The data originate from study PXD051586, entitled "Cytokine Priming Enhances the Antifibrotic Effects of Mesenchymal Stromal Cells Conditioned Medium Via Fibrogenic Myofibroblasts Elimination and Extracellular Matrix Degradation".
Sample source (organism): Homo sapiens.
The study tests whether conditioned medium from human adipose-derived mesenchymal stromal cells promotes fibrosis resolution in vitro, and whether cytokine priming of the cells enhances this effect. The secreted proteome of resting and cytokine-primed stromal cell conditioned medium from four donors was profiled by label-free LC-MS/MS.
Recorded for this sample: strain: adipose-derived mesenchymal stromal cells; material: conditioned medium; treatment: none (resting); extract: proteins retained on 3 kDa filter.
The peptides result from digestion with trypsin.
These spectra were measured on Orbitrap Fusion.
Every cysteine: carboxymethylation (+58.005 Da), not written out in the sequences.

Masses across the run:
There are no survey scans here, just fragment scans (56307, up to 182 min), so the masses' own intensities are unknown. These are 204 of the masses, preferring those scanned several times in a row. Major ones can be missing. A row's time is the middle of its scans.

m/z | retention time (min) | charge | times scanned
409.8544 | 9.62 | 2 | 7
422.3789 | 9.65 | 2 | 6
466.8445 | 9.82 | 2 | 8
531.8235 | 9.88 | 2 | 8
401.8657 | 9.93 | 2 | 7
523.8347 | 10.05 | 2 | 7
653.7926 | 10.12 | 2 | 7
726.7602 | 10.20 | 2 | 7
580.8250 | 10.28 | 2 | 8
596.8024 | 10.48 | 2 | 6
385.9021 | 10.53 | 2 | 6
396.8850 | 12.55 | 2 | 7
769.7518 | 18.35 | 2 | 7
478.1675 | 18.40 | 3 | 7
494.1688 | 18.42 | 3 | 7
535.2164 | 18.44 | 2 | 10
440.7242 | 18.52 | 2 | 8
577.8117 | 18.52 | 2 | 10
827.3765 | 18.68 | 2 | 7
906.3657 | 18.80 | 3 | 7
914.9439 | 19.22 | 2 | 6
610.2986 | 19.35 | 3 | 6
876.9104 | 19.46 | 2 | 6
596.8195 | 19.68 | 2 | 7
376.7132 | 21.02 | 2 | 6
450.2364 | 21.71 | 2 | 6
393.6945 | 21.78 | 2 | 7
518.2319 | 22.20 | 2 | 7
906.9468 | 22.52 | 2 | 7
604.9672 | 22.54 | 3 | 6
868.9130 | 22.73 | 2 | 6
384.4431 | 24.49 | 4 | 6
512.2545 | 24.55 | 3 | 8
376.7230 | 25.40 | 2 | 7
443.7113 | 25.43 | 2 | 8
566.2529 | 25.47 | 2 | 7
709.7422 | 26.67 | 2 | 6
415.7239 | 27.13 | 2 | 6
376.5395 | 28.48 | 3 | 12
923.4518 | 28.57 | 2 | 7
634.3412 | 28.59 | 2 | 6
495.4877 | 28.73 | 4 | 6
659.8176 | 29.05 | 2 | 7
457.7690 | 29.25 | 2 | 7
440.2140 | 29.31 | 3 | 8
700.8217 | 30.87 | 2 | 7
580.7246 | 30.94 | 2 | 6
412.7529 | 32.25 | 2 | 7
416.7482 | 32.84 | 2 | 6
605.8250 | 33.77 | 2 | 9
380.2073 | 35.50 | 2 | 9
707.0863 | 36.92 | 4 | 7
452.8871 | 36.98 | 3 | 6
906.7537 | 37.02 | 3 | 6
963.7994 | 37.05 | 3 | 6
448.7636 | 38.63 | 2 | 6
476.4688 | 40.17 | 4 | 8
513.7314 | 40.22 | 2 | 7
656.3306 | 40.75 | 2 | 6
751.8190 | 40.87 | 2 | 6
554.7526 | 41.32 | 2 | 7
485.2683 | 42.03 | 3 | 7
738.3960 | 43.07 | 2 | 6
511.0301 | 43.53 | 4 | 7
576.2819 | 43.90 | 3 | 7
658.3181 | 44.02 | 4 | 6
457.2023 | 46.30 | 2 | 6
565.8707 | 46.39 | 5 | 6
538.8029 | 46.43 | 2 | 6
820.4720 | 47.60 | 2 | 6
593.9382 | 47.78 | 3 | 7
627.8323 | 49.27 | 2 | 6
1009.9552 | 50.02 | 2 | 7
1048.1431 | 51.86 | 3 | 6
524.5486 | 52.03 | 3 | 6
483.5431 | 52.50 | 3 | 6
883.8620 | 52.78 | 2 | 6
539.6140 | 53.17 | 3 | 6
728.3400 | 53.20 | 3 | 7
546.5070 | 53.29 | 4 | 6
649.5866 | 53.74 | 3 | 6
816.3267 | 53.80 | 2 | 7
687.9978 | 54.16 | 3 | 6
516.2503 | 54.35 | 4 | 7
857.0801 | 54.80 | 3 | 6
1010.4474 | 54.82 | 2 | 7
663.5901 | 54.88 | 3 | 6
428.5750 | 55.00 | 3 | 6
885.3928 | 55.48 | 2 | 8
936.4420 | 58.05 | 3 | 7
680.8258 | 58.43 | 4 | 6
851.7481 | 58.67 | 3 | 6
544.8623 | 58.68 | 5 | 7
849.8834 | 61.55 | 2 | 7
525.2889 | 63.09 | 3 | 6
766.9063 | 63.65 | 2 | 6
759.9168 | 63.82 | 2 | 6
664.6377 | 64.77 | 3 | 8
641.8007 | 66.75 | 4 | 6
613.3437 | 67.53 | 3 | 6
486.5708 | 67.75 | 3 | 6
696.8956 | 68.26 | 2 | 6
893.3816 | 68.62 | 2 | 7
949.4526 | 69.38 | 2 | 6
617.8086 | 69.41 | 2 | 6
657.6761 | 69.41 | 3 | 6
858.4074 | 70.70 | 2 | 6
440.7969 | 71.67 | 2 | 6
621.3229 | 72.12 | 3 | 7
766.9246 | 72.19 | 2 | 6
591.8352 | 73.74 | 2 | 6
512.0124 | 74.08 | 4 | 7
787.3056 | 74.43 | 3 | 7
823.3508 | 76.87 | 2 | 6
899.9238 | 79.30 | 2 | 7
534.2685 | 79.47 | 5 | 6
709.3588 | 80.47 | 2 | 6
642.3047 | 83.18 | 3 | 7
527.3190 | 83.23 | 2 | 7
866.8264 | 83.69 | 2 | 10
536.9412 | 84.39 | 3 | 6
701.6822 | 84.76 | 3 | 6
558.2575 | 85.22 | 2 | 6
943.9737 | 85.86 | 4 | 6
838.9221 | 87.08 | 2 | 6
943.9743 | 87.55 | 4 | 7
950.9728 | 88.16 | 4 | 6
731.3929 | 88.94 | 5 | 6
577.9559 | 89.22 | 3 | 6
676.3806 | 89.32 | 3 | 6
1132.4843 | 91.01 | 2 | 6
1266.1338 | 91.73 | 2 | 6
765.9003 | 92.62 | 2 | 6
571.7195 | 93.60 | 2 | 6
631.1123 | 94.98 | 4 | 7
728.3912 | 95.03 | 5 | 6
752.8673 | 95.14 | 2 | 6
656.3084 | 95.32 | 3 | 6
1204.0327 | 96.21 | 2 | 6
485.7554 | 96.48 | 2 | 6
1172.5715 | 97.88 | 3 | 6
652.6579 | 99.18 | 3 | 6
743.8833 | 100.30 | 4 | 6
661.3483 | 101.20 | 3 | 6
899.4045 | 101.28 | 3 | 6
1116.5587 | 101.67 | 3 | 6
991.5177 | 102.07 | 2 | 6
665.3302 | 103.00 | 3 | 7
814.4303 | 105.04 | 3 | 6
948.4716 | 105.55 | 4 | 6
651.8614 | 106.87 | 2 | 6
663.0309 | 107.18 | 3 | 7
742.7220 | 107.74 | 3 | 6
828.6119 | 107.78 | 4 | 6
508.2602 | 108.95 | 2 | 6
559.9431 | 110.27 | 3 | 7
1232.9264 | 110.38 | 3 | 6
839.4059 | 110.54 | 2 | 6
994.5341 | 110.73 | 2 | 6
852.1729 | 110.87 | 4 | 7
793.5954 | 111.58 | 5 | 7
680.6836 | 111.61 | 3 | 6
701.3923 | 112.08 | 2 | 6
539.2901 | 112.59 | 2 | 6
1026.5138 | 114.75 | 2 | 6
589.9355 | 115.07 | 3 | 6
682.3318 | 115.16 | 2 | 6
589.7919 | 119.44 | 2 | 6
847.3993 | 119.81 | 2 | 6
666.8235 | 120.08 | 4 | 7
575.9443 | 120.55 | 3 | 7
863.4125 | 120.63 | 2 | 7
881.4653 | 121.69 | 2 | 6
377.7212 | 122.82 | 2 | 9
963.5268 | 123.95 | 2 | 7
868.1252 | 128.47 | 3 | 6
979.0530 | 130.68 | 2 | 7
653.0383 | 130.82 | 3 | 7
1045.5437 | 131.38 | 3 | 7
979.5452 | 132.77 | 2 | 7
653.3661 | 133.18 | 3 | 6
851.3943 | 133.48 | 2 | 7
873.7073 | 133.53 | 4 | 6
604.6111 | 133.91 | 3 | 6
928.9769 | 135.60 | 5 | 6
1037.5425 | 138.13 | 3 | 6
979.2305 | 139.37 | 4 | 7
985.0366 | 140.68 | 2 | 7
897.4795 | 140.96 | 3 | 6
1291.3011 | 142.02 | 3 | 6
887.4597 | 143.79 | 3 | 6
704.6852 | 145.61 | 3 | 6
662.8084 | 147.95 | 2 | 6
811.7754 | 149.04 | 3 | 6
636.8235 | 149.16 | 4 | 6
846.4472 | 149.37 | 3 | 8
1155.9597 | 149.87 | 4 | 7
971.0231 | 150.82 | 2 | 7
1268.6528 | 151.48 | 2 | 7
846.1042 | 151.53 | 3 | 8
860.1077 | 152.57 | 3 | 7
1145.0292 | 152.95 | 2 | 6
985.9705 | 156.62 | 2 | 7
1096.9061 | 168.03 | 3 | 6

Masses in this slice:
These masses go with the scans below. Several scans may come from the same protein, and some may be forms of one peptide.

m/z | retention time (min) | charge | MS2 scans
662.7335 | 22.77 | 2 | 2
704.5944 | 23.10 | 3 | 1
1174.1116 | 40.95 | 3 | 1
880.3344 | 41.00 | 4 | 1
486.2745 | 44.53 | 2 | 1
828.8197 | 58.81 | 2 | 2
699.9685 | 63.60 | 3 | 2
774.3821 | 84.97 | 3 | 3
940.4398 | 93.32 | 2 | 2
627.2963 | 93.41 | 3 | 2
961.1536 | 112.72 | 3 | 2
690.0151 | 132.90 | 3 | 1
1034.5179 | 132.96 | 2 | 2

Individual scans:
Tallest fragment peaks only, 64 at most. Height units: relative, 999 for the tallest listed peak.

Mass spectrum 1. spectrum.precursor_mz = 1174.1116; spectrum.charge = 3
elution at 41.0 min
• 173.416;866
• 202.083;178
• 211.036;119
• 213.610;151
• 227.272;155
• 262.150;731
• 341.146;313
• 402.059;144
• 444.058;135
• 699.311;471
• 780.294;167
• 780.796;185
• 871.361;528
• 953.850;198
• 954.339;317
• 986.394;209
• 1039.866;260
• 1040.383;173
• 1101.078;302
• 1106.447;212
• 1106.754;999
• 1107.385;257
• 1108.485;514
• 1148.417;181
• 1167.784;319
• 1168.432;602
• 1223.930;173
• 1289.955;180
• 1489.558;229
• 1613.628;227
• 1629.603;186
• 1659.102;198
Suggested sequence: SNPDQADVDHDFVGDACDSDQDQDGDGHQDSR picked at isotope +2 - 85%
Source protein: Cartilage oligomeric matrix protein (COMP, P49747)
Fragment assignments: 202.083 -> b2; 262.150 -> y2; 341.146 -> int. PDQ; 699.311 -> y6; 780.294 -> y14^2; 780.796 -> y14^2 isotope; 871.361 -> y8; 953.850 -> y17^2; 986.394 -> y9; 1039.866 -> y19^2; 1167.784 -> parent-NH3^3; 1659.102 -> y30^2

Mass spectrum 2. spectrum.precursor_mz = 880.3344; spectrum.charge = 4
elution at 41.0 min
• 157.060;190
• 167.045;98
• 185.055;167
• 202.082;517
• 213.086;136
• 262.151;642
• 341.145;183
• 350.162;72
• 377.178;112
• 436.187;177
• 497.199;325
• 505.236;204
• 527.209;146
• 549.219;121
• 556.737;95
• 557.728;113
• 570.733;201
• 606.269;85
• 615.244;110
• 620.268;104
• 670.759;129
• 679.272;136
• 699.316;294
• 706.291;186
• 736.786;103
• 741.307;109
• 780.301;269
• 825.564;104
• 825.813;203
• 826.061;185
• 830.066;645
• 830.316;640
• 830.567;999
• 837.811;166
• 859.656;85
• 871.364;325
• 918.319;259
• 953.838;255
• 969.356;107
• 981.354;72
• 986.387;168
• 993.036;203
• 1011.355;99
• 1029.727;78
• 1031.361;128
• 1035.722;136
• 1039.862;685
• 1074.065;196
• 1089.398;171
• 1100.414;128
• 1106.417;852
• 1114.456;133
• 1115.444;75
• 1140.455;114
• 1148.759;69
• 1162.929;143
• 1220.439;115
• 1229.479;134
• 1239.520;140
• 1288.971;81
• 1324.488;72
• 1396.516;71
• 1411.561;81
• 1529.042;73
Suggested sequence: SNPDQADVDHDFVGDACDSDQDQDGDGHQDSR - 99%
Source protein: Cartilage oligomeric matrix protein (COMP, P49747)
Fragment assignments: 185.055 -> b2-NH3; 202.082 -> b2; 213.086 -> int. PD; 262.151 -> y2; 341.145 -> int. PDQ; 350.162 -> y6^2; 377.178 -> y3; 436.187 -> y8^2; 505.236 -> y4; 527.209 -> int. PDQAD; 549.219 -> y10-NH3^2; 557.728 -> y10^2; 615.244 -> y11^2; 670.759 -> y12-NH3^2; 679.272 -> y12^2; 699.316 -> y6; 736.786 -> y13^2; 780.301 -> y14^2; 830.066 -> y30^4; 830.316 -> y30^4 isotope; 830.567 -> y30^4 2nd isotope; 837.811 -> y15^2; 859.656 -> y23^3; 871.364 -> y8; 918.319 -> y16^2; 953.838 -> y17^2; 969.356 -> y26^3; 986.387 -> y9; 993.036 -> y27^3; 1011.355 -> y18^2; 1031.361 -> y19-NH3^2; 1035.722 -> y28^3; 1039.862 -> y19^2; 1074.065 -> y29^3; 1089.398 -> y20^2; 1106.417 -> y30^3; 1114.456 -> y10; 1162.929 -> y21^2; 1220.439 -> y22^2; 1229.479 -> y11; 1288.971 -> y23^2; 1324.488 -> b24^2

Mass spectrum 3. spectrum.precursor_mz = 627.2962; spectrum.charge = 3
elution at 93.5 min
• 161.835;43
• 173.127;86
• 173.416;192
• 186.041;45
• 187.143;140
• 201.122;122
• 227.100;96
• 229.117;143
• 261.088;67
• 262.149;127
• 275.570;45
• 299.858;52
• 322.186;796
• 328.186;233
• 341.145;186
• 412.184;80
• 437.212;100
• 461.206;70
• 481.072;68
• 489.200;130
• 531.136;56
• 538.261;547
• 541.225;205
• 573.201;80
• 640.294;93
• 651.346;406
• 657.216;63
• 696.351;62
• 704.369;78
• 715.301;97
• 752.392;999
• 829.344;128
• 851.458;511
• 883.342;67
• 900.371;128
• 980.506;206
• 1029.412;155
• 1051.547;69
Suggested sequence: IDVCPENAEVTLTDFR - 99%
Source protein: Cartilage oligomeric matrix protein (COMP, P49747) (or a close relative)
Fragment assignments: 201.122 -> a2; 227.100 -> int. PE; 229.117 -> b2; 261.088 -> int. VC; 322.186 -> y2; 328.186 -> b3; 341.145 -> int. PEN; 412.184 -> int. PENA; 437.212 -> y3; 461.206 -> a4; 489.200 -> b4; 538.261 -> y4; 541.225 -> int. PENAE; 640.294 -> int. PENAEV; 651.346 -> y5; 696.351 -> y12^2; 715.301 -> b6; 752.392 -> y6; 829.344 -> b7; 851.458 -> y7; 883.342 -> b8-NH3; 900.371 -> b8; 980.506 -> y8; 1029.412 -> b9; 1051.547 -> y9

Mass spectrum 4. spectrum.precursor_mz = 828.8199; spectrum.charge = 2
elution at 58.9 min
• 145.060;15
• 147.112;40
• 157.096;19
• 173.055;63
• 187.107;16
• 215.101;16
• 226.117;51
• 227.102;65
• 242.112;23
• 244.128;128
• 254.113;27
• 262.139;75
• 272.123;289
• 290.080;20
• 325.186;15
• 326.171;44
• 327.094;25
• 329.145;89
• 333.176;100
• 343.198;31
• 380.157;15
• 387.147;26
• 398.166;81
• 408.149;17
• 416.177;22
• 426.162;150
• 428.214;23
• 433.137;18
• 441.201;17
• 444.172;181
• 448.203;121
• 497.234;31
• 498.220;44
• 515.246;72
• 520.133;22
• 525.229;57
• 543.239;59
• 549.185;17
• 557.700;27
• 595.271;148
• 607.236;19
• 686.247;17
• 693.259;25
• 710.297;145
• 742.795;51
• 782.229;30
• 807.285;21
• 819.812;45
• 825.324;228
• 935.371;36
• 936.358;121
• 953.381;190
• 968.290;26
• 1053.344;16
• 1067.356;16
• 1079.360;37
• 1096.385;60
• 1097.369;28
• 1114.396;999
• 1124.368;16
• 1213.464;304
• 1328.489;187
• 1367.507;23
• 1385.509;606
Suggested sequence: DGVGDVCQDDFDADK - 99%
Source protein: Cartilage oligomeric matrix protein (COMP, P49747)
Fragment assignments: 145.060 -> a2; 147.112 -> y1; 157.096 -> int. GV; 173.055 -> b2; 187.107 -> int. DV-CO; 215.101 -> int. DV; 244.128 -> a3; 254.113 -> b3-H2O; 262.139 -> y2; 272.123 -> b3; 290.080 -> int. CQ; 329.145 -> b4; 333.176 -> y3; 416.177 -> a5; 426.162 -> b5-H2O; 433.137 -> int. GDVC; 444.172 -> b5; 448.203 -> y4; 515.246 -> a6; 520.133 -> int. CQDD; 525.229 -> b6-H2O; 543.239 -> b6; 549.185 -> y9-NH3^2; 557.700 -> y9^2; 595.271 -> y5; 607.236 -> y10^2; 686.247 -> b7-H2O; 693.259 -> y12^2; 710.297 -> y6; 742.795 -> y13^2; 819.812 -> parent-H2O^2; 825.324 -> y7; 935.371 -> y8-H2O; 936.358 -> y8-NH3; 953.381 -> y8; 1096.385 -> y9-H2O; 1097.369 -> y9-NH3; 1114.396 -> y9; 1213.464 -> y10; 1328.489 -> y11; 1367.507 -> y12-H2O; 1385.509 -> y12

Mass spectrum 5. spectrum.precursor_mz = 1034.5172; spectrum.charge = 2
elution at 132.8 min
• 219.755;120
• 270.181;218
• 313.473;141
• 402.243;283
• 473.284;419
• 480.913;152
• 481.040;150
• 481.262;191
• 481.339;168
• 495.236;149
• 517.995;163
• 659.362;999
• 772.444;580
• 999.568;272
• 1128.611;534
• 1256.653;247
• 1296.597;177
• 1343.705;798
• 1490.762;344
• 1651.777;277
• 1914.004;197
Suggested sequence: LGVFCFSQENIIWANLR - 99%
Source protein: Cartilage oligomeric matrix protein (COMP, P49747)
Fragment assignments: 270.181 -> b3; 402.243 -> y3; 473.284 -> y4; 659.362 -> y5; 772.444 -> y6; 999.568 -> y8; 1128.611 -> y9; 1256.653 -> y10; 1296.597 -> b11; 1343.705 -> y11; 1490.762 -> y12; 1651.777 -> y13

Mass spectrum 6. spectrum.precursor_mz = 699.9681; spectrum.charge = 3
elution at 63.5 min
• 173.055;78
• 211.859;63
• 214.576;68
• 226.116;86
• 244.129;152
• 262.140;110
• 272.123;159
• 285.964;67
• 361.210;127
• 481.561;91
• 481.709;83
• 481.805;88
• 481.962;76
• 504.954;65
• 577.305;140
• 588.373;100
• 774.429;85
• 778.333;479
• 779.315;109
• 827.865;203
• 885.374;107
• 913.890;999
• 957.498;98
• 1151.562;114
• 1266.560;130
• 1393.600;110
Relative to scan 4, this peptide measures about 441.26 Da heavier. The peaks in common include scan 4's b2, b3 and y2. Shifted by that mass, divided by the ion's charge: scan 4's y1 to 588.373 (y5 here), y3 to 774.429 (y7 here), y6 to 1151.562 (y10 here), y7 to 1266.560 (y11 here), y9^2 to 778.333 (y13^2 here).
Suggested sequence: DGVGDVCQDDFDADKVVDK - 99%
Source protein: Cartilage oligomeric matrix protein (COMP, P49747)
Fragment assignments: 173.055 -> b2; 244.129 -> a3; 262.140 -> y2; 272.123 -> b3; 361.210 -> y3; 588.373 -> y5; 774.429 -> y7; 778.333 -> y13^2; 827.865 -> y14^2; 885.374 -> y15^2; 913.890 -> y16^2; 1151.562 -> y10; 1266.560 -> y11

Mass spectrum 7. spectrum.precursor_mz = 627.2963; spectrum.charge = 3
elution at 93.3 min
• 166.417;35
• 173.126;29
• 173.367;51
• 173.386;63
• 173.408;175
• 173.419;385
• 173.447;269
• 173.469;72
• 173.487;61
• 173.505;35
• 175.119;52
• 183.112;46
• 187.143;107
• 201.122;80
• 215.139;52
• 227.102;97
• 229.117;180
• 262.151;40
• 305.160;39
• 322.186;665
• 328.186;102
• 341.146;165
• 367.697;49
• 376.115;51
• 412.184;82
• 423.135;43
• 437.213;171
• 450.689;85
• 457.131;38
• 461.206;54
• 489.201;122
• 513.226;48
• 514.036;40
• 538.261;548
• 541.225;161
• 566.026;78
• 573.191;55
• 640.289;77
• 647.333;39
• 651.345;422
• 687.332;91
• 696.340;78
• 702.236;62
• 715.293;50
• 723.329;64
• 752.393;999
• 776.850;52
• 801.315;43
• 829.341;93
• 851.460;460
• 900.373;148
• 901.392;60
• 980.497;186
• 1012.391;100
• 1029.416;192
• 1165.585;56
Same precursor as scan 3 and at about the same time. Recurring here: that scan's y2, y3, y4, y5, y6, y7, y8 and y12^2.
Suggested sequence: IDVCPENAEVTLTDFR - 99%
Source protein: Cartilage oligomeric matrix protein (COMP, P49747) (or a close relative)
Fragment assignments: 175.119 -> y1; 187.143 -> int. TL-CO; 201.122 -> a2; 215.139 -> int. TL; 227.102 -> int. PE; 229.117 -> b2; 305.160 -> y2-NH3; 322.186 -> y2; 328.186 -> b3; 341.146 -> int. PEN; 367.697 -> y6-H2O^2; 376.115 -> int. DVC; 412.184 -> int. PENA; 437.213 -> y3; 461.206 -> a4; 489.201 -> b4; 538.261 -> y4; 541.225 -> int. PENAE; 640.289 -> int. PENAEV; 651.345 -> y5; 687.332 -> y12-H2O^2; 696.340 -> y12^2; 715.293 -> b6; 752.393 -> y6; 776.850 -> y13^2; 829.341 -> b7; 851.460 -> y7; 900.373 -> b8; 980.497 -> y8; 1012.391 -> b9-NH3; 1029.416 -> b9; 1165.585 -> y10

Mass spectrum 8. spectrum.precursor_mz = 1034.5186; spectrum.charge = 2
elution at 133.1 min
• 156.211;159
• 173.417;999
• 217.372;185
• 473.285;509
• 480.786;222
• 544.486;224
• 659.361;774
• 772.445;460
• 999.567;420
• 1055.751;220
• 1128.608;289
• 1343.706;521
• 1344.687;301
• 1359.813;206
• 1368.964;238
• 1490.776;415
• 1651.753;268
Same precursor as scan 5 and at about the same time. Shared peaks include scan 5's y4, y5, y6, y8, y9, y11 and y12.
Suggested sequence: LGVFCFSQENIIWANLR - 90%
Source protein: Cartilage oligomeric matrix protein (COMP, P49747)
Fragment assignments: 473.285 -> y4; 659.361 -> y5; 772.445 -> y6; 999.567 -> y8; 1128.608 -> y9; 1343.706 -> y11; 1490.776 -> y12

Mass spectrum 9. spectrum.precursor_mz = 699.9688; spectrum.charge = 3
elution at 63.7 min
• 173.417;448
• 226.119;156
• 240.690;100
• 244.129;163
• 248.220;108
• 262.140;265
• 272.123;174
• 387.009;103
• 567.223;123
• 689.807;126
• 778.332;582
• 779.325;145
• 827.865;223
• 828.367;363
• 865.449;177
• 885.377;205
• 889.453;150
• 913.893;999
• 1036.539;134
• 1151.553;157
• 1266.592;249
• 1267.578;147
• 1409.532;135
The same precursor as scan 6 and at about the same time. Recurring here: scan 6's b3, y2, y10, y13^2, y14^2, y15^2 and y16^2.
Suggested sequence: DGVGDVCQDDFDADKVVDK - 99%
Source protein: Cartilage oligomeric matrix protein (COMP, P49747)
Fragment assignments: 244.129 -> a3; 262.140 -> y2; 272.123 -> b3; 778.332 -> y13^2; 827.865 -> y14^2; 828.367 -> y14^2 isotope; 885.377 -> y15^2; 889.453 -> y8; 913.893 -> y16^2; 1036.539 -> y9; 1151.553 -> y10; 1266.592 -> y11

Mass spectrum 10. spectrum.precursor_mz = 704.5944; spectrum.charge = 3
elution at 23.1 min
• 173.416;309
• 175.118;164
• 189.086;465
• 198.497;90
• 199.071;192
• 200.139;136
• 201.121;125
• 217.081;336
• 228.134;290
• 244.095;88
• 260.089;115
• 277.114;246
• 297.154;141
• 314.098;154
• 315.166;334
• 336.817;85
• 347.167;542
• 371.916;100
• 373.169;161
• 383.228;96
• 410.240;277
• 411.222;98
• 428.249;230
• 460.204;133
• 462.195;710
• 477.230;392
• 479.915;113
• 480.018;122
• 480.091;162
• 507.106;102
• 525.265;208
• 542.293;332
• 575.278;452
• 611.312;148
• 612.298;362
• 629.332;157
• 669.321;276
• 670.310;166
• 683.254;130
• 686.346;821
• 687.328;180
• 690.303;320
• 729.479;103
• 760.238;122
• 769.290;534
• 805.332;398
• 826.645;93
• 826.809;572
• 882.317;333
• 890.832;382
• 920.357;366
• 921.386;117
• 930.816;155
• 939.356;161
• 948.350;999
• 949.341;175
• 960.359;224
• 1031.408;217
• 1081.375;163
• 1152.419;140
Suggested sequence: DTDQDGRGDACDDDIDGDR - 99%
Source protein: Cartilage oligomeric matrix protein (COMP, P49747)
Fragment assignments: 175.118 -> y1; 189.086 -> a2; 199.071 -> b2-H2O; 217.081 -> b2; 314.098 -> b3-H2O; 347.167 -> y3; 462.195 -> y4; 575.278 -> y5; 690.303 -> y6; 760.238 -> b14-H2O^2; 769.290 -> y14^2; 805.332 -> y7; 826.809 -> y15^2; 882.317 -> y16-NH3^2; 890.832 -> y16^2; 920.357 -> y8; 939.356 -> y17-H2O^2; 948.350 -> y17^2; 960.359 -> b9; 1031.408 -> b10; 1081.375 -> y9; 1152.419 -> y10

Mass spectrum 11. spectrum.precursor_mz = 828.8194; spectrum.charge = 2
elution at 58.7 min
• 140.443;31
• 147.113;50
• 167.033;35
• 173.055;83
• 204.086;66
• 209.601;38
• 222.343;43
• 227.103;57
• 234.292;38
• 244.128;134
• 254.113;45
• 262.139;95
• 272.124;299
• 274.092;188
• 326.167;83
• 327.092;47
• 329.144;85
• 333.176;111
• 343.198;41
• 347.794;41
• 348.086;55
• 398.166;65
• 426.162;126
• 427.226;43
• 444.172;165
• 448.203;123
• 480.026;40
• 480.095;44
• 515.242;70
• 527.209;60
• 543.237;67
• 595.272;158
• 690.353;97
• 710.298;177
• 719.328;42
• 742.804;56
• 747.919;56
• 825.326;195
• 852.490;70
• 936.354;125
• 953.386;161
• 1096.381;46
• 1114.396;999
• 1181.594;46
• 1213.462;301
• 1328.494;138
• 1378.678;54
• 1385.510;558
The same precursor as scan 4 and at about the same time. Shared peaks include that scan's y5, y6, y7, y8, y9, y10, y11 and y12.
Suggested sequence: DGVGDVCQDDFDADK - 99%
Source protein: Cartilage oligomeric matrix protein (COMP, P49747)
Fragment assignments: 147.113 -> y1; 173.055 -> b2; 244.128 -> a3; 254.113 -> b3-H2O; 262.139 -> y2; 272.124 -> b3; 329.144 -> b4; 333.176 -> y3; 426.162 -> b5-H2O; 444.172 -> b5; 448.203 -> y4; 515.242 -> a6; 543.237 -> b6; 595.272 -> y5; 710.298 -> y6; 825.326 -> y7; 936.354 -> y8-NH3; 953.386 -> y8; 1096.381 -> y9-H2O; 1114.396 -> y9; 1213.462 -> y10; 1328.494 -> y11; 1385.510 -> y12

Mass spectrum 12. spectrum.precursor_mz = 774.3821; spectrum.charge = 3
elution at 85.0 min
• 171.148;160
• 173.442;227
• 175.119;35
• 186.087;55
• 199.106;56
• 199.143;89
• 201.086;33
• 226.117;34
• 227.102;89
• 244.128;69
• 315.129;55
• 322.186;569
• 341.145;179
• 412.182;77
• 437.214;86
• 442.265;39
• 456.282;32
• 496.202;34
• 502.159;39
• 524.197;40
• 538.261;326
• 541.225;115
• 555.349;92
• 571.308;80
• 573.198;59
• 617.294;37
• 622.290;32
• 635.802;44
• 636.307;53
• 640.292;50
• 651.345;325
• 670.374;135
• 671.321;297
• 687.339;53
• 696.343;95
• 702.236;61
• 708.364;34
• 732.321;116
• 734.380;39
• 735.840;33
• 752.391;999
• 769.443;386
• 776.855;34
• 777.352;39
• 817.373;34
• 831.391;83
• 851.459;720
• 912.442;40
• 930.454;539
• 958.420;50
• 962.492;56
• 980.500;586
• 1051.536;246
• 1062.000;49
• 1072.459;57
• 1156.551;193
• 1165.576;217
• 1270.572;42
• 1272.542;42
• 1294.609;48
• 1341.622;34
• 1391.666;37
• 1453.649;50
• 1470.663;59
Against scan 7, this peptide measures about 441.26 Da heavier. Shared peaks include that scan's y4, y5, y6, y7, y8, y10, y12^2 and y13^2. Shifted by that mass: that scan's b2 to 670.374 (b6 here), b3 to 769.443 (b7 here), b4 to 930.454 (b8 here), b6 to 1156.551 (b10 here), b8 to 1341.622 (b12 here).
Suggested sequence: VVDKIDVCPENAEVTLTDFR - 99%
Source protein: Cartilage oligomeric matrix protein (COMP, P49747)
Fragment assignments: 171.148 -> a2; 175.119 -> y1; 186.087 -> int. NA; 199.106 -> int. PE-CO; 199.143 -> b2; 201.086 -> int. AE; 227.102 -> int. PE; 244.128 -> int. DK; 315.129 -> int. ENA; 322.186 -> y2; 341.145 -> int. PEN; 412.182 -> int. PENA; 437.214 -> y3; 442.265 -> b4; 456.282 -> int. VDKI; 502.159 -> int. CPEN; 538.261 -> y4; 541.225 -> int. PENAE; 555.349 -> b5; 635.802 -> b11^2; 636.307 -> b11^2 isotope; 640.292 -> int. PENAEV; 651.345 -> y5; 670.374 -> b6; 671.321 -> b12^2; 687.339 -> y12-H2O^2; 696.343 -> y12^2; 734.380 -> y6-H2O; 735.840 -> b13^2; 752.391 -> y6; 769.443 -> b7; 776.855 -> y13^2; 777.352 -> y13^2 isotope; 817.373 -> y14-H2O^2; 851.459 -> y7; 912.442 -> b8-H2O; 930.454 -> b8; 962.492 -> y8-H2O; 980.500 -> y8; 1051.536 -> y9; 1062.000 -> y18^2; 1156.551 -> b10; 1165.576 -> y10; 1294.609 -> y11; 1341.622 -> b12; 1391.666 -> y12; 1453.649 -> b13-NH3; 1470.663 -> b13

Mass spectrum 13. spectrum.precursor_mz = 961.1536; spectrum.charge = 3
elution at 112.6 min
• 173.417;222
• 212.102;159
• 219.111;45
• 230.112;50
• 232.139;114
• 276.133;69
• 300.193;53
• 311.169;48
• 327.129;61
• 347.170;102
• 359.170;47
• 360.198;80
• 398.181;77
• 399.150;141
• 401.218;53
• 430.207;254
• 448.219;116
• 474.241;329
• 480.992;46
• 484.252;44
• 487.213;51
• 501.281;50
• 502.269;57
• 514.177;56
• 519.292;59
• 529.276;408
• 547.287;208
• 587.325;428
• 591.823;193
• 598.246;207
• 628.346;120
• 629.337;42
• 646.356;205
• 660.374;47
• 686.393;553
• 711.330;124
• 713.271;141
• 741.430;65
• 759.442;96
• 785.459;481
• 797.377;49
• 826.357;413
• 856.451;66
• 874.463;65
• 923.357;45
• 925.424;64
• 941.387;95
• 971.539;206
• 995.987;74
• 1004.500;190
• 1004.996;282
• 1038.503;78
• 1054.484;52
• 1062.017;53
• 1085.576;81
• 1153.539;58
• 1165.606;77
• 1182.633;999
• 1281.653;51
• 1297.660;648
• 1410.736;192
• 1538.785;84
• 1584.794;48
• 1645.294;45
Suggested sequence: AFQTVVLDPEGDAQIDPNWVVLNQGR - 99%
Source protein: Cartilage oligomeric matrix protein (COMP, P49747)
Fragment assignments: 212.102 -> int. PN; 219.111 -> b2; 230.112 -> int. QT; 232.139 -> y2; 276.133 -> int. FQ; 300.193 -> int. TVV; 327.129 -> int. DPN; 347.170 -> b3; 360.198 -> y3; 398.181 -> int. PNW; 399.150 -> int. DPEG; 430.207 -> b4-H2O; 448.219 -> b4; 474.241 -> y4; 519.292 -> a5; 529.276 -> b5-H2O; 547.287 -> b5; 587.325 -> y5; 591.823 -> y10^2; 598.246 -> int. PEGDAQ; 628.346 -> b6-H2O; 646.356 -> b6; 686.393 -> y6; 741.430 -> b7-H2O; 759.442 -> b7; 785.459 -> y7; 856.451 -> b8-H2O; 874.463 -> b8; 971.539 -> y8; 995.987 -> y18-NH3^2; 1004.500 -> y18^2; 1004.996 -> y18^2 isotope; 1062.017 -> y19^2; 1085.576 -> y9; 1165.606 -> y10-NH3; 1182.633 -> y10; 1297.660 -> y11; 1410.736 -> y12; 1538.785 -> y13; 1584.794 -> b15

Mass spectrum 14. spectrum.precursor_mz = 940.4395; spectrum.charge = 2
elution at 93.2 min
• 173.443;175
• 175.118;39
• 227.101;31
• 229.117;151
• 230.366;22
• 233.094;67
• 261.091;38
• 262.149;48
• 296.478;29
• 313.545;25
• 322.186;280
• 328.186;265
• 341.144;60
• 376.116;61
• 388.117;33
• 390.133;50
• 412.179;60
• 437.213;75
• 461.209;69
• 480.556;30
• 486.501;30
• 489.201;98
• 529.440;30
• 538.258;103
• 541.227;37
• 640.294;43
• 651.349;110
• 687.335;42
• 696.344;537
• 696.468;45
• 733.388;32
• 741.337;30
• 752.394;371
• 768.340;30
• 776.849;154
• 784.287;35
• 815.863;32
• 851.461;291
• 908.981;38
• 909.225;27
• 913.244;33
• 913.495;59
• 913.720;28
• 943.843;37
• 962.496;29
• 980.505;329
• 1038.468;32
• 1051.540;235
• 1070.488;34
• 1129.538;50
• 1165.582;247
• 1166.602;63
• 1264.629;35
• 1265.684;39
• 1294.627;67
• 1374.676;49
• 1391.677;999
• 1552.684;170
Same neutral mass as scan 3, at another charge and at about the same time. Shared peaks include scan 3's y3, y4, y5, y6, y7, y8, y9 and y12^2.
Suggested sequence: IDVCPENAEVTLTDFR - 99%
Source protein: Cartilage oligomeric matrix protein (COMP, P49747) (or a close relative)
Fragment assignments: 175.118 -> y1; 227.101 -> int. PE; 229.117 -> b2; 233.094 -> int. VC-CO; 261.091 -> int. VC; 322.186 -> y2; 328.186 -> b3; 341.144 -> int. PEN; 376.116 -> int. DVC; 388.117 -> int. CPE; 412.179 -> int. PENA; 437.213 -> y3; 461.209 -> a4; 489.201 -> b4; 538.258 -> y4; 541.227 -> int. PENAE; 640.294 -> int. PENAEV; 651.349 -> y5; 687.335 -> y12-H2O^2; 696.344 -> y12^2; 752.394 -> y6; 768.340 -> y13-NH3^2; 776.849 -> y13^2; 851.461 -> y7; 962.496 -> y8-H2O; 980.505 -> y8; 1051.540 -> y9; 1165.582 -> y10; 1294.627 -> y11; 1391.677 -> y12; 1552.684 -> y13

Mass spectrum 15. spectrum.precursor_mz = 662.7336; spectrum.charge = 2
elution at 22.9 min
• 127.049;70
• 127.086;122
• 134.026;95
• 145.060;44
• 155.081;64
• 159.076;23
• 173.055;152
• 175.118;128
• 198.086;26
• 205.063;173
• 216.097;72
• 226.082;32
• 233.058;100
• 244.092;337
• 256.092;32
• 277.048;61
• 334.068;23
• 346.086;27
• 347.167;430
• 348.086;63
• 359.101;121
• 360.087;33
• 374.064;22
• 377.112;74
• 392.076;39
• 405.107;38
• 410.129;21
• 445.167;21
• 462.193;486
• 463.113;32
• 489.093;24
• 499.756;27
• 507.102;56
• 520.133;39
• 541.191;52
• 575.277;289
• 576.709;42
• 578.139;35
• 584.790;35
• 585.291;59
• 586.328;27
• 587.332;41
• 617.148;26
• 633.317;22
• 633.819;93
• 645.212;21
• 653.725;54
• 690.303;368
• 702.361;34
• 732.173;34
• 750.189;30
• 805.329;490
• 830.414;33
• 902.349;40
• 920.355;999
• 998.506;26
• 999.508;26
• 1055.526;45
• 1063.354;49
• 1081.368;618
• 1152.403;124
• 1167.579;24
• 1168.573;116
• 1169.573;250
Compared with scan 10, this peptide measures about 787.31 Da lighter. Recurring here: scan 10's y3, y4, y5, y6, y7, y8, y9 and y10. Shifted by that mass: that scan's b9 to 173.055 (b2 here), b10 to 244.092 (b3 here).
Suggested sequence: GDACDDDIDGDR - 99%
Source protein: Cartilage oligomeric matrix protein (COMP, P49747)
Fragment assignments: 145.060 -> a2; 173.055 -> b2; 175.118 -> y1; 205.063 -> int. AC-CO; 216.097 -> a3; 226.082 -> b3-H2O; 233.058 -> int. AC; 244.092 -> b3; 277.048 -> int. CD; 346.086 -> int. DDD; 347.167 -> y3; 348.086 -> int. DAC; 377.112 -> a4; 392.076 -> int. CDD; 405.107 -> b4; 445.167 -> y4-NH3; 462.193 -> y4; 463.113 -> int. DACD; 507.102 -> int. CDDD; 520.133 -> b5; 541.191 -> y9^2; 575.277 -> y5; 576.709 -> y10^2; 617.148 -> b6-H2O; 653.725 -> parent-H2O^2; 690.303 -> y6; 732.173 -> b7-H2O; 750.189 -> b7; 805.329 -> y7; 902.349 -> y8-H2O; 920.355 -> y8; 1063.354 -> y9-H2O; 1081.368 -> y9; 1152.403 -> y10

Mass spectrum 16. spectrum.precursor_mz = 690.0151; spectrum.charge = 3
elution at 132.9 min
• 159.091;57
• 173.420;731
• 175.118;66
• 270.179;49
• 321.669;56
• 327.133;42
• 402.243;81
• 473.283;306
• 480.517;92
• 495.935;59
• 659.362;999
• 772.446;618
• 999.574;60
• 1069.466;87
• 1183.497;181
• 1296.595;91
Same neutral mass as scan 8, at another charge and at about the same time. The peaks in common include scan 8's y4, y5, y6 and y8.
Suggested sequence: LGVFCFSQENIIWANLR - 99%
Source protein: Cartilage oligomeric matrix protein (COMP, P49747)
Fragment assignments: 159.091 -> imm W; 175.118 -> y1; 270.179 -> b3; 321.669 -> y5-NH3^2; 402.243 -> y3; 473.283 -> y4; 659.362 -> y5; 772.446 -> y6; 999.574 -> y8; 1069.466 -> b9; 1183.497 -> b10; 1296.595 -> b11

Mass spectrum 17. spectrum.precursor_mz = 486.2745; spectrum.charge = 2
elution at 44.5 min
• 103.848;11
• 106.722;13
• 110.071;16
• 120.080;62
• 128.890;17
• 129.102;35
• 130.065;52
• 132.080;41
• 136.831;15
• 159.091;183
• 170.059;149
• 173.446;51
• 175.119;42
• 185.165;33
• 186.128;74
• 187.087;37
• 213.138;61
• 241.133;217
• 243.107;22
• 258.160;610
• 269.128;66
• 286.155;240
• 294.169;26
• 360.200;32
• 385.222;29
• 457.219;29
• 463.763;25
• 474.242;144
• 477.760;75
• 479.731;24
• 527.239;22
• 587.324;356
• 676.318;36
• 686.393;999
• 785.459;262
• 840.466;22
Against scan 13, the neutral mass is about 1909.90 Da lighter. Shared peaks include that scan's y3, y4, y5, y6 and y7.
Suggested sequence: WVVLNQGR - 99%
Source protein: Cartilage oligomeric matrix protein (COMP, P49747)
Fragment assignments: 159.091 -> imm W; 175.119 -> y1; 243.107 -> int. NQ; 258.160 -> a2; 286.155 -> b2; 294.169 -> y5^2; 360.200 -> y3; 385.222 -> b3; 457.219 -> y4-NH3; 474.242 -> y4; 477.760 -> parent-NH3^2; 587.324 -> y5; 686.393 -> y6; 785.459 -> y7

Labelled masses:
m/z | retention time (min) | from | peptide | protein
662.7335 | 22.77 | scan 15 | GDACDDDIDGDR | COMP
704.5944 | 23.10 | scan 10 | DTDQDGRGDACDDDIDGDR | COMP
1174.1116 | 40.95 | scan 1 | SNPDQADVDHDFVGDACDSDQDQDGDGHQDSR picked at isotope +2 | COMP
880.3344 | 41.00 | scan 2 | SNPDQADVDHDFVGDACDSDQDQDGDGHQDSR | COMP
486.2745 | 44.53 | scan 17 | WVVLNQGR | COMP
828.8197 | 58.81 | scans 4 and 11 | DGVGDVCQDDFDADK | COMP
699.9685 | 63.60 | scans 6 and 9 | DGVGDVCQDDFDADKVVDK | COMP
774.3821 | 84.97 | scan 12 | VVDKIDVCPENAEVTLTDFR | COMP
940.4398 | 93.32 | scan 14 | IDVCPENAEVTLTDFR | COMP (or a close relative)
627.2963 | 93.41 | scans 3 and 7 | IDVCPENAEVTLTDFR | COMP (or a close relative)
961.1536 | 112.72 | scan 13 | AFQTVVLDPEGDAQIDPNWVVLNQGR | COMP
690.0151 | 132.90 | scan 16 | LGVFCFSQENIIWANLR | COMP
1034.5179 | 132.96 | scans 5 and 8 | LGVFCFSQENIIWANLR | COMP

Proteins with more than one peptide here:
- Scans 1, 2, 3, 4, 5, 6, 7, 8, 9, 10, 11, 12, 13, 14, 15, 16 and 17: 10 peptides of Cartilage oligomeric matrix protein (COMP, P49747). These scans cover residues 361-379, 414-445, 498-558 and 722-738 of its 757 residues. 1 of the peptides could also come from a close relative.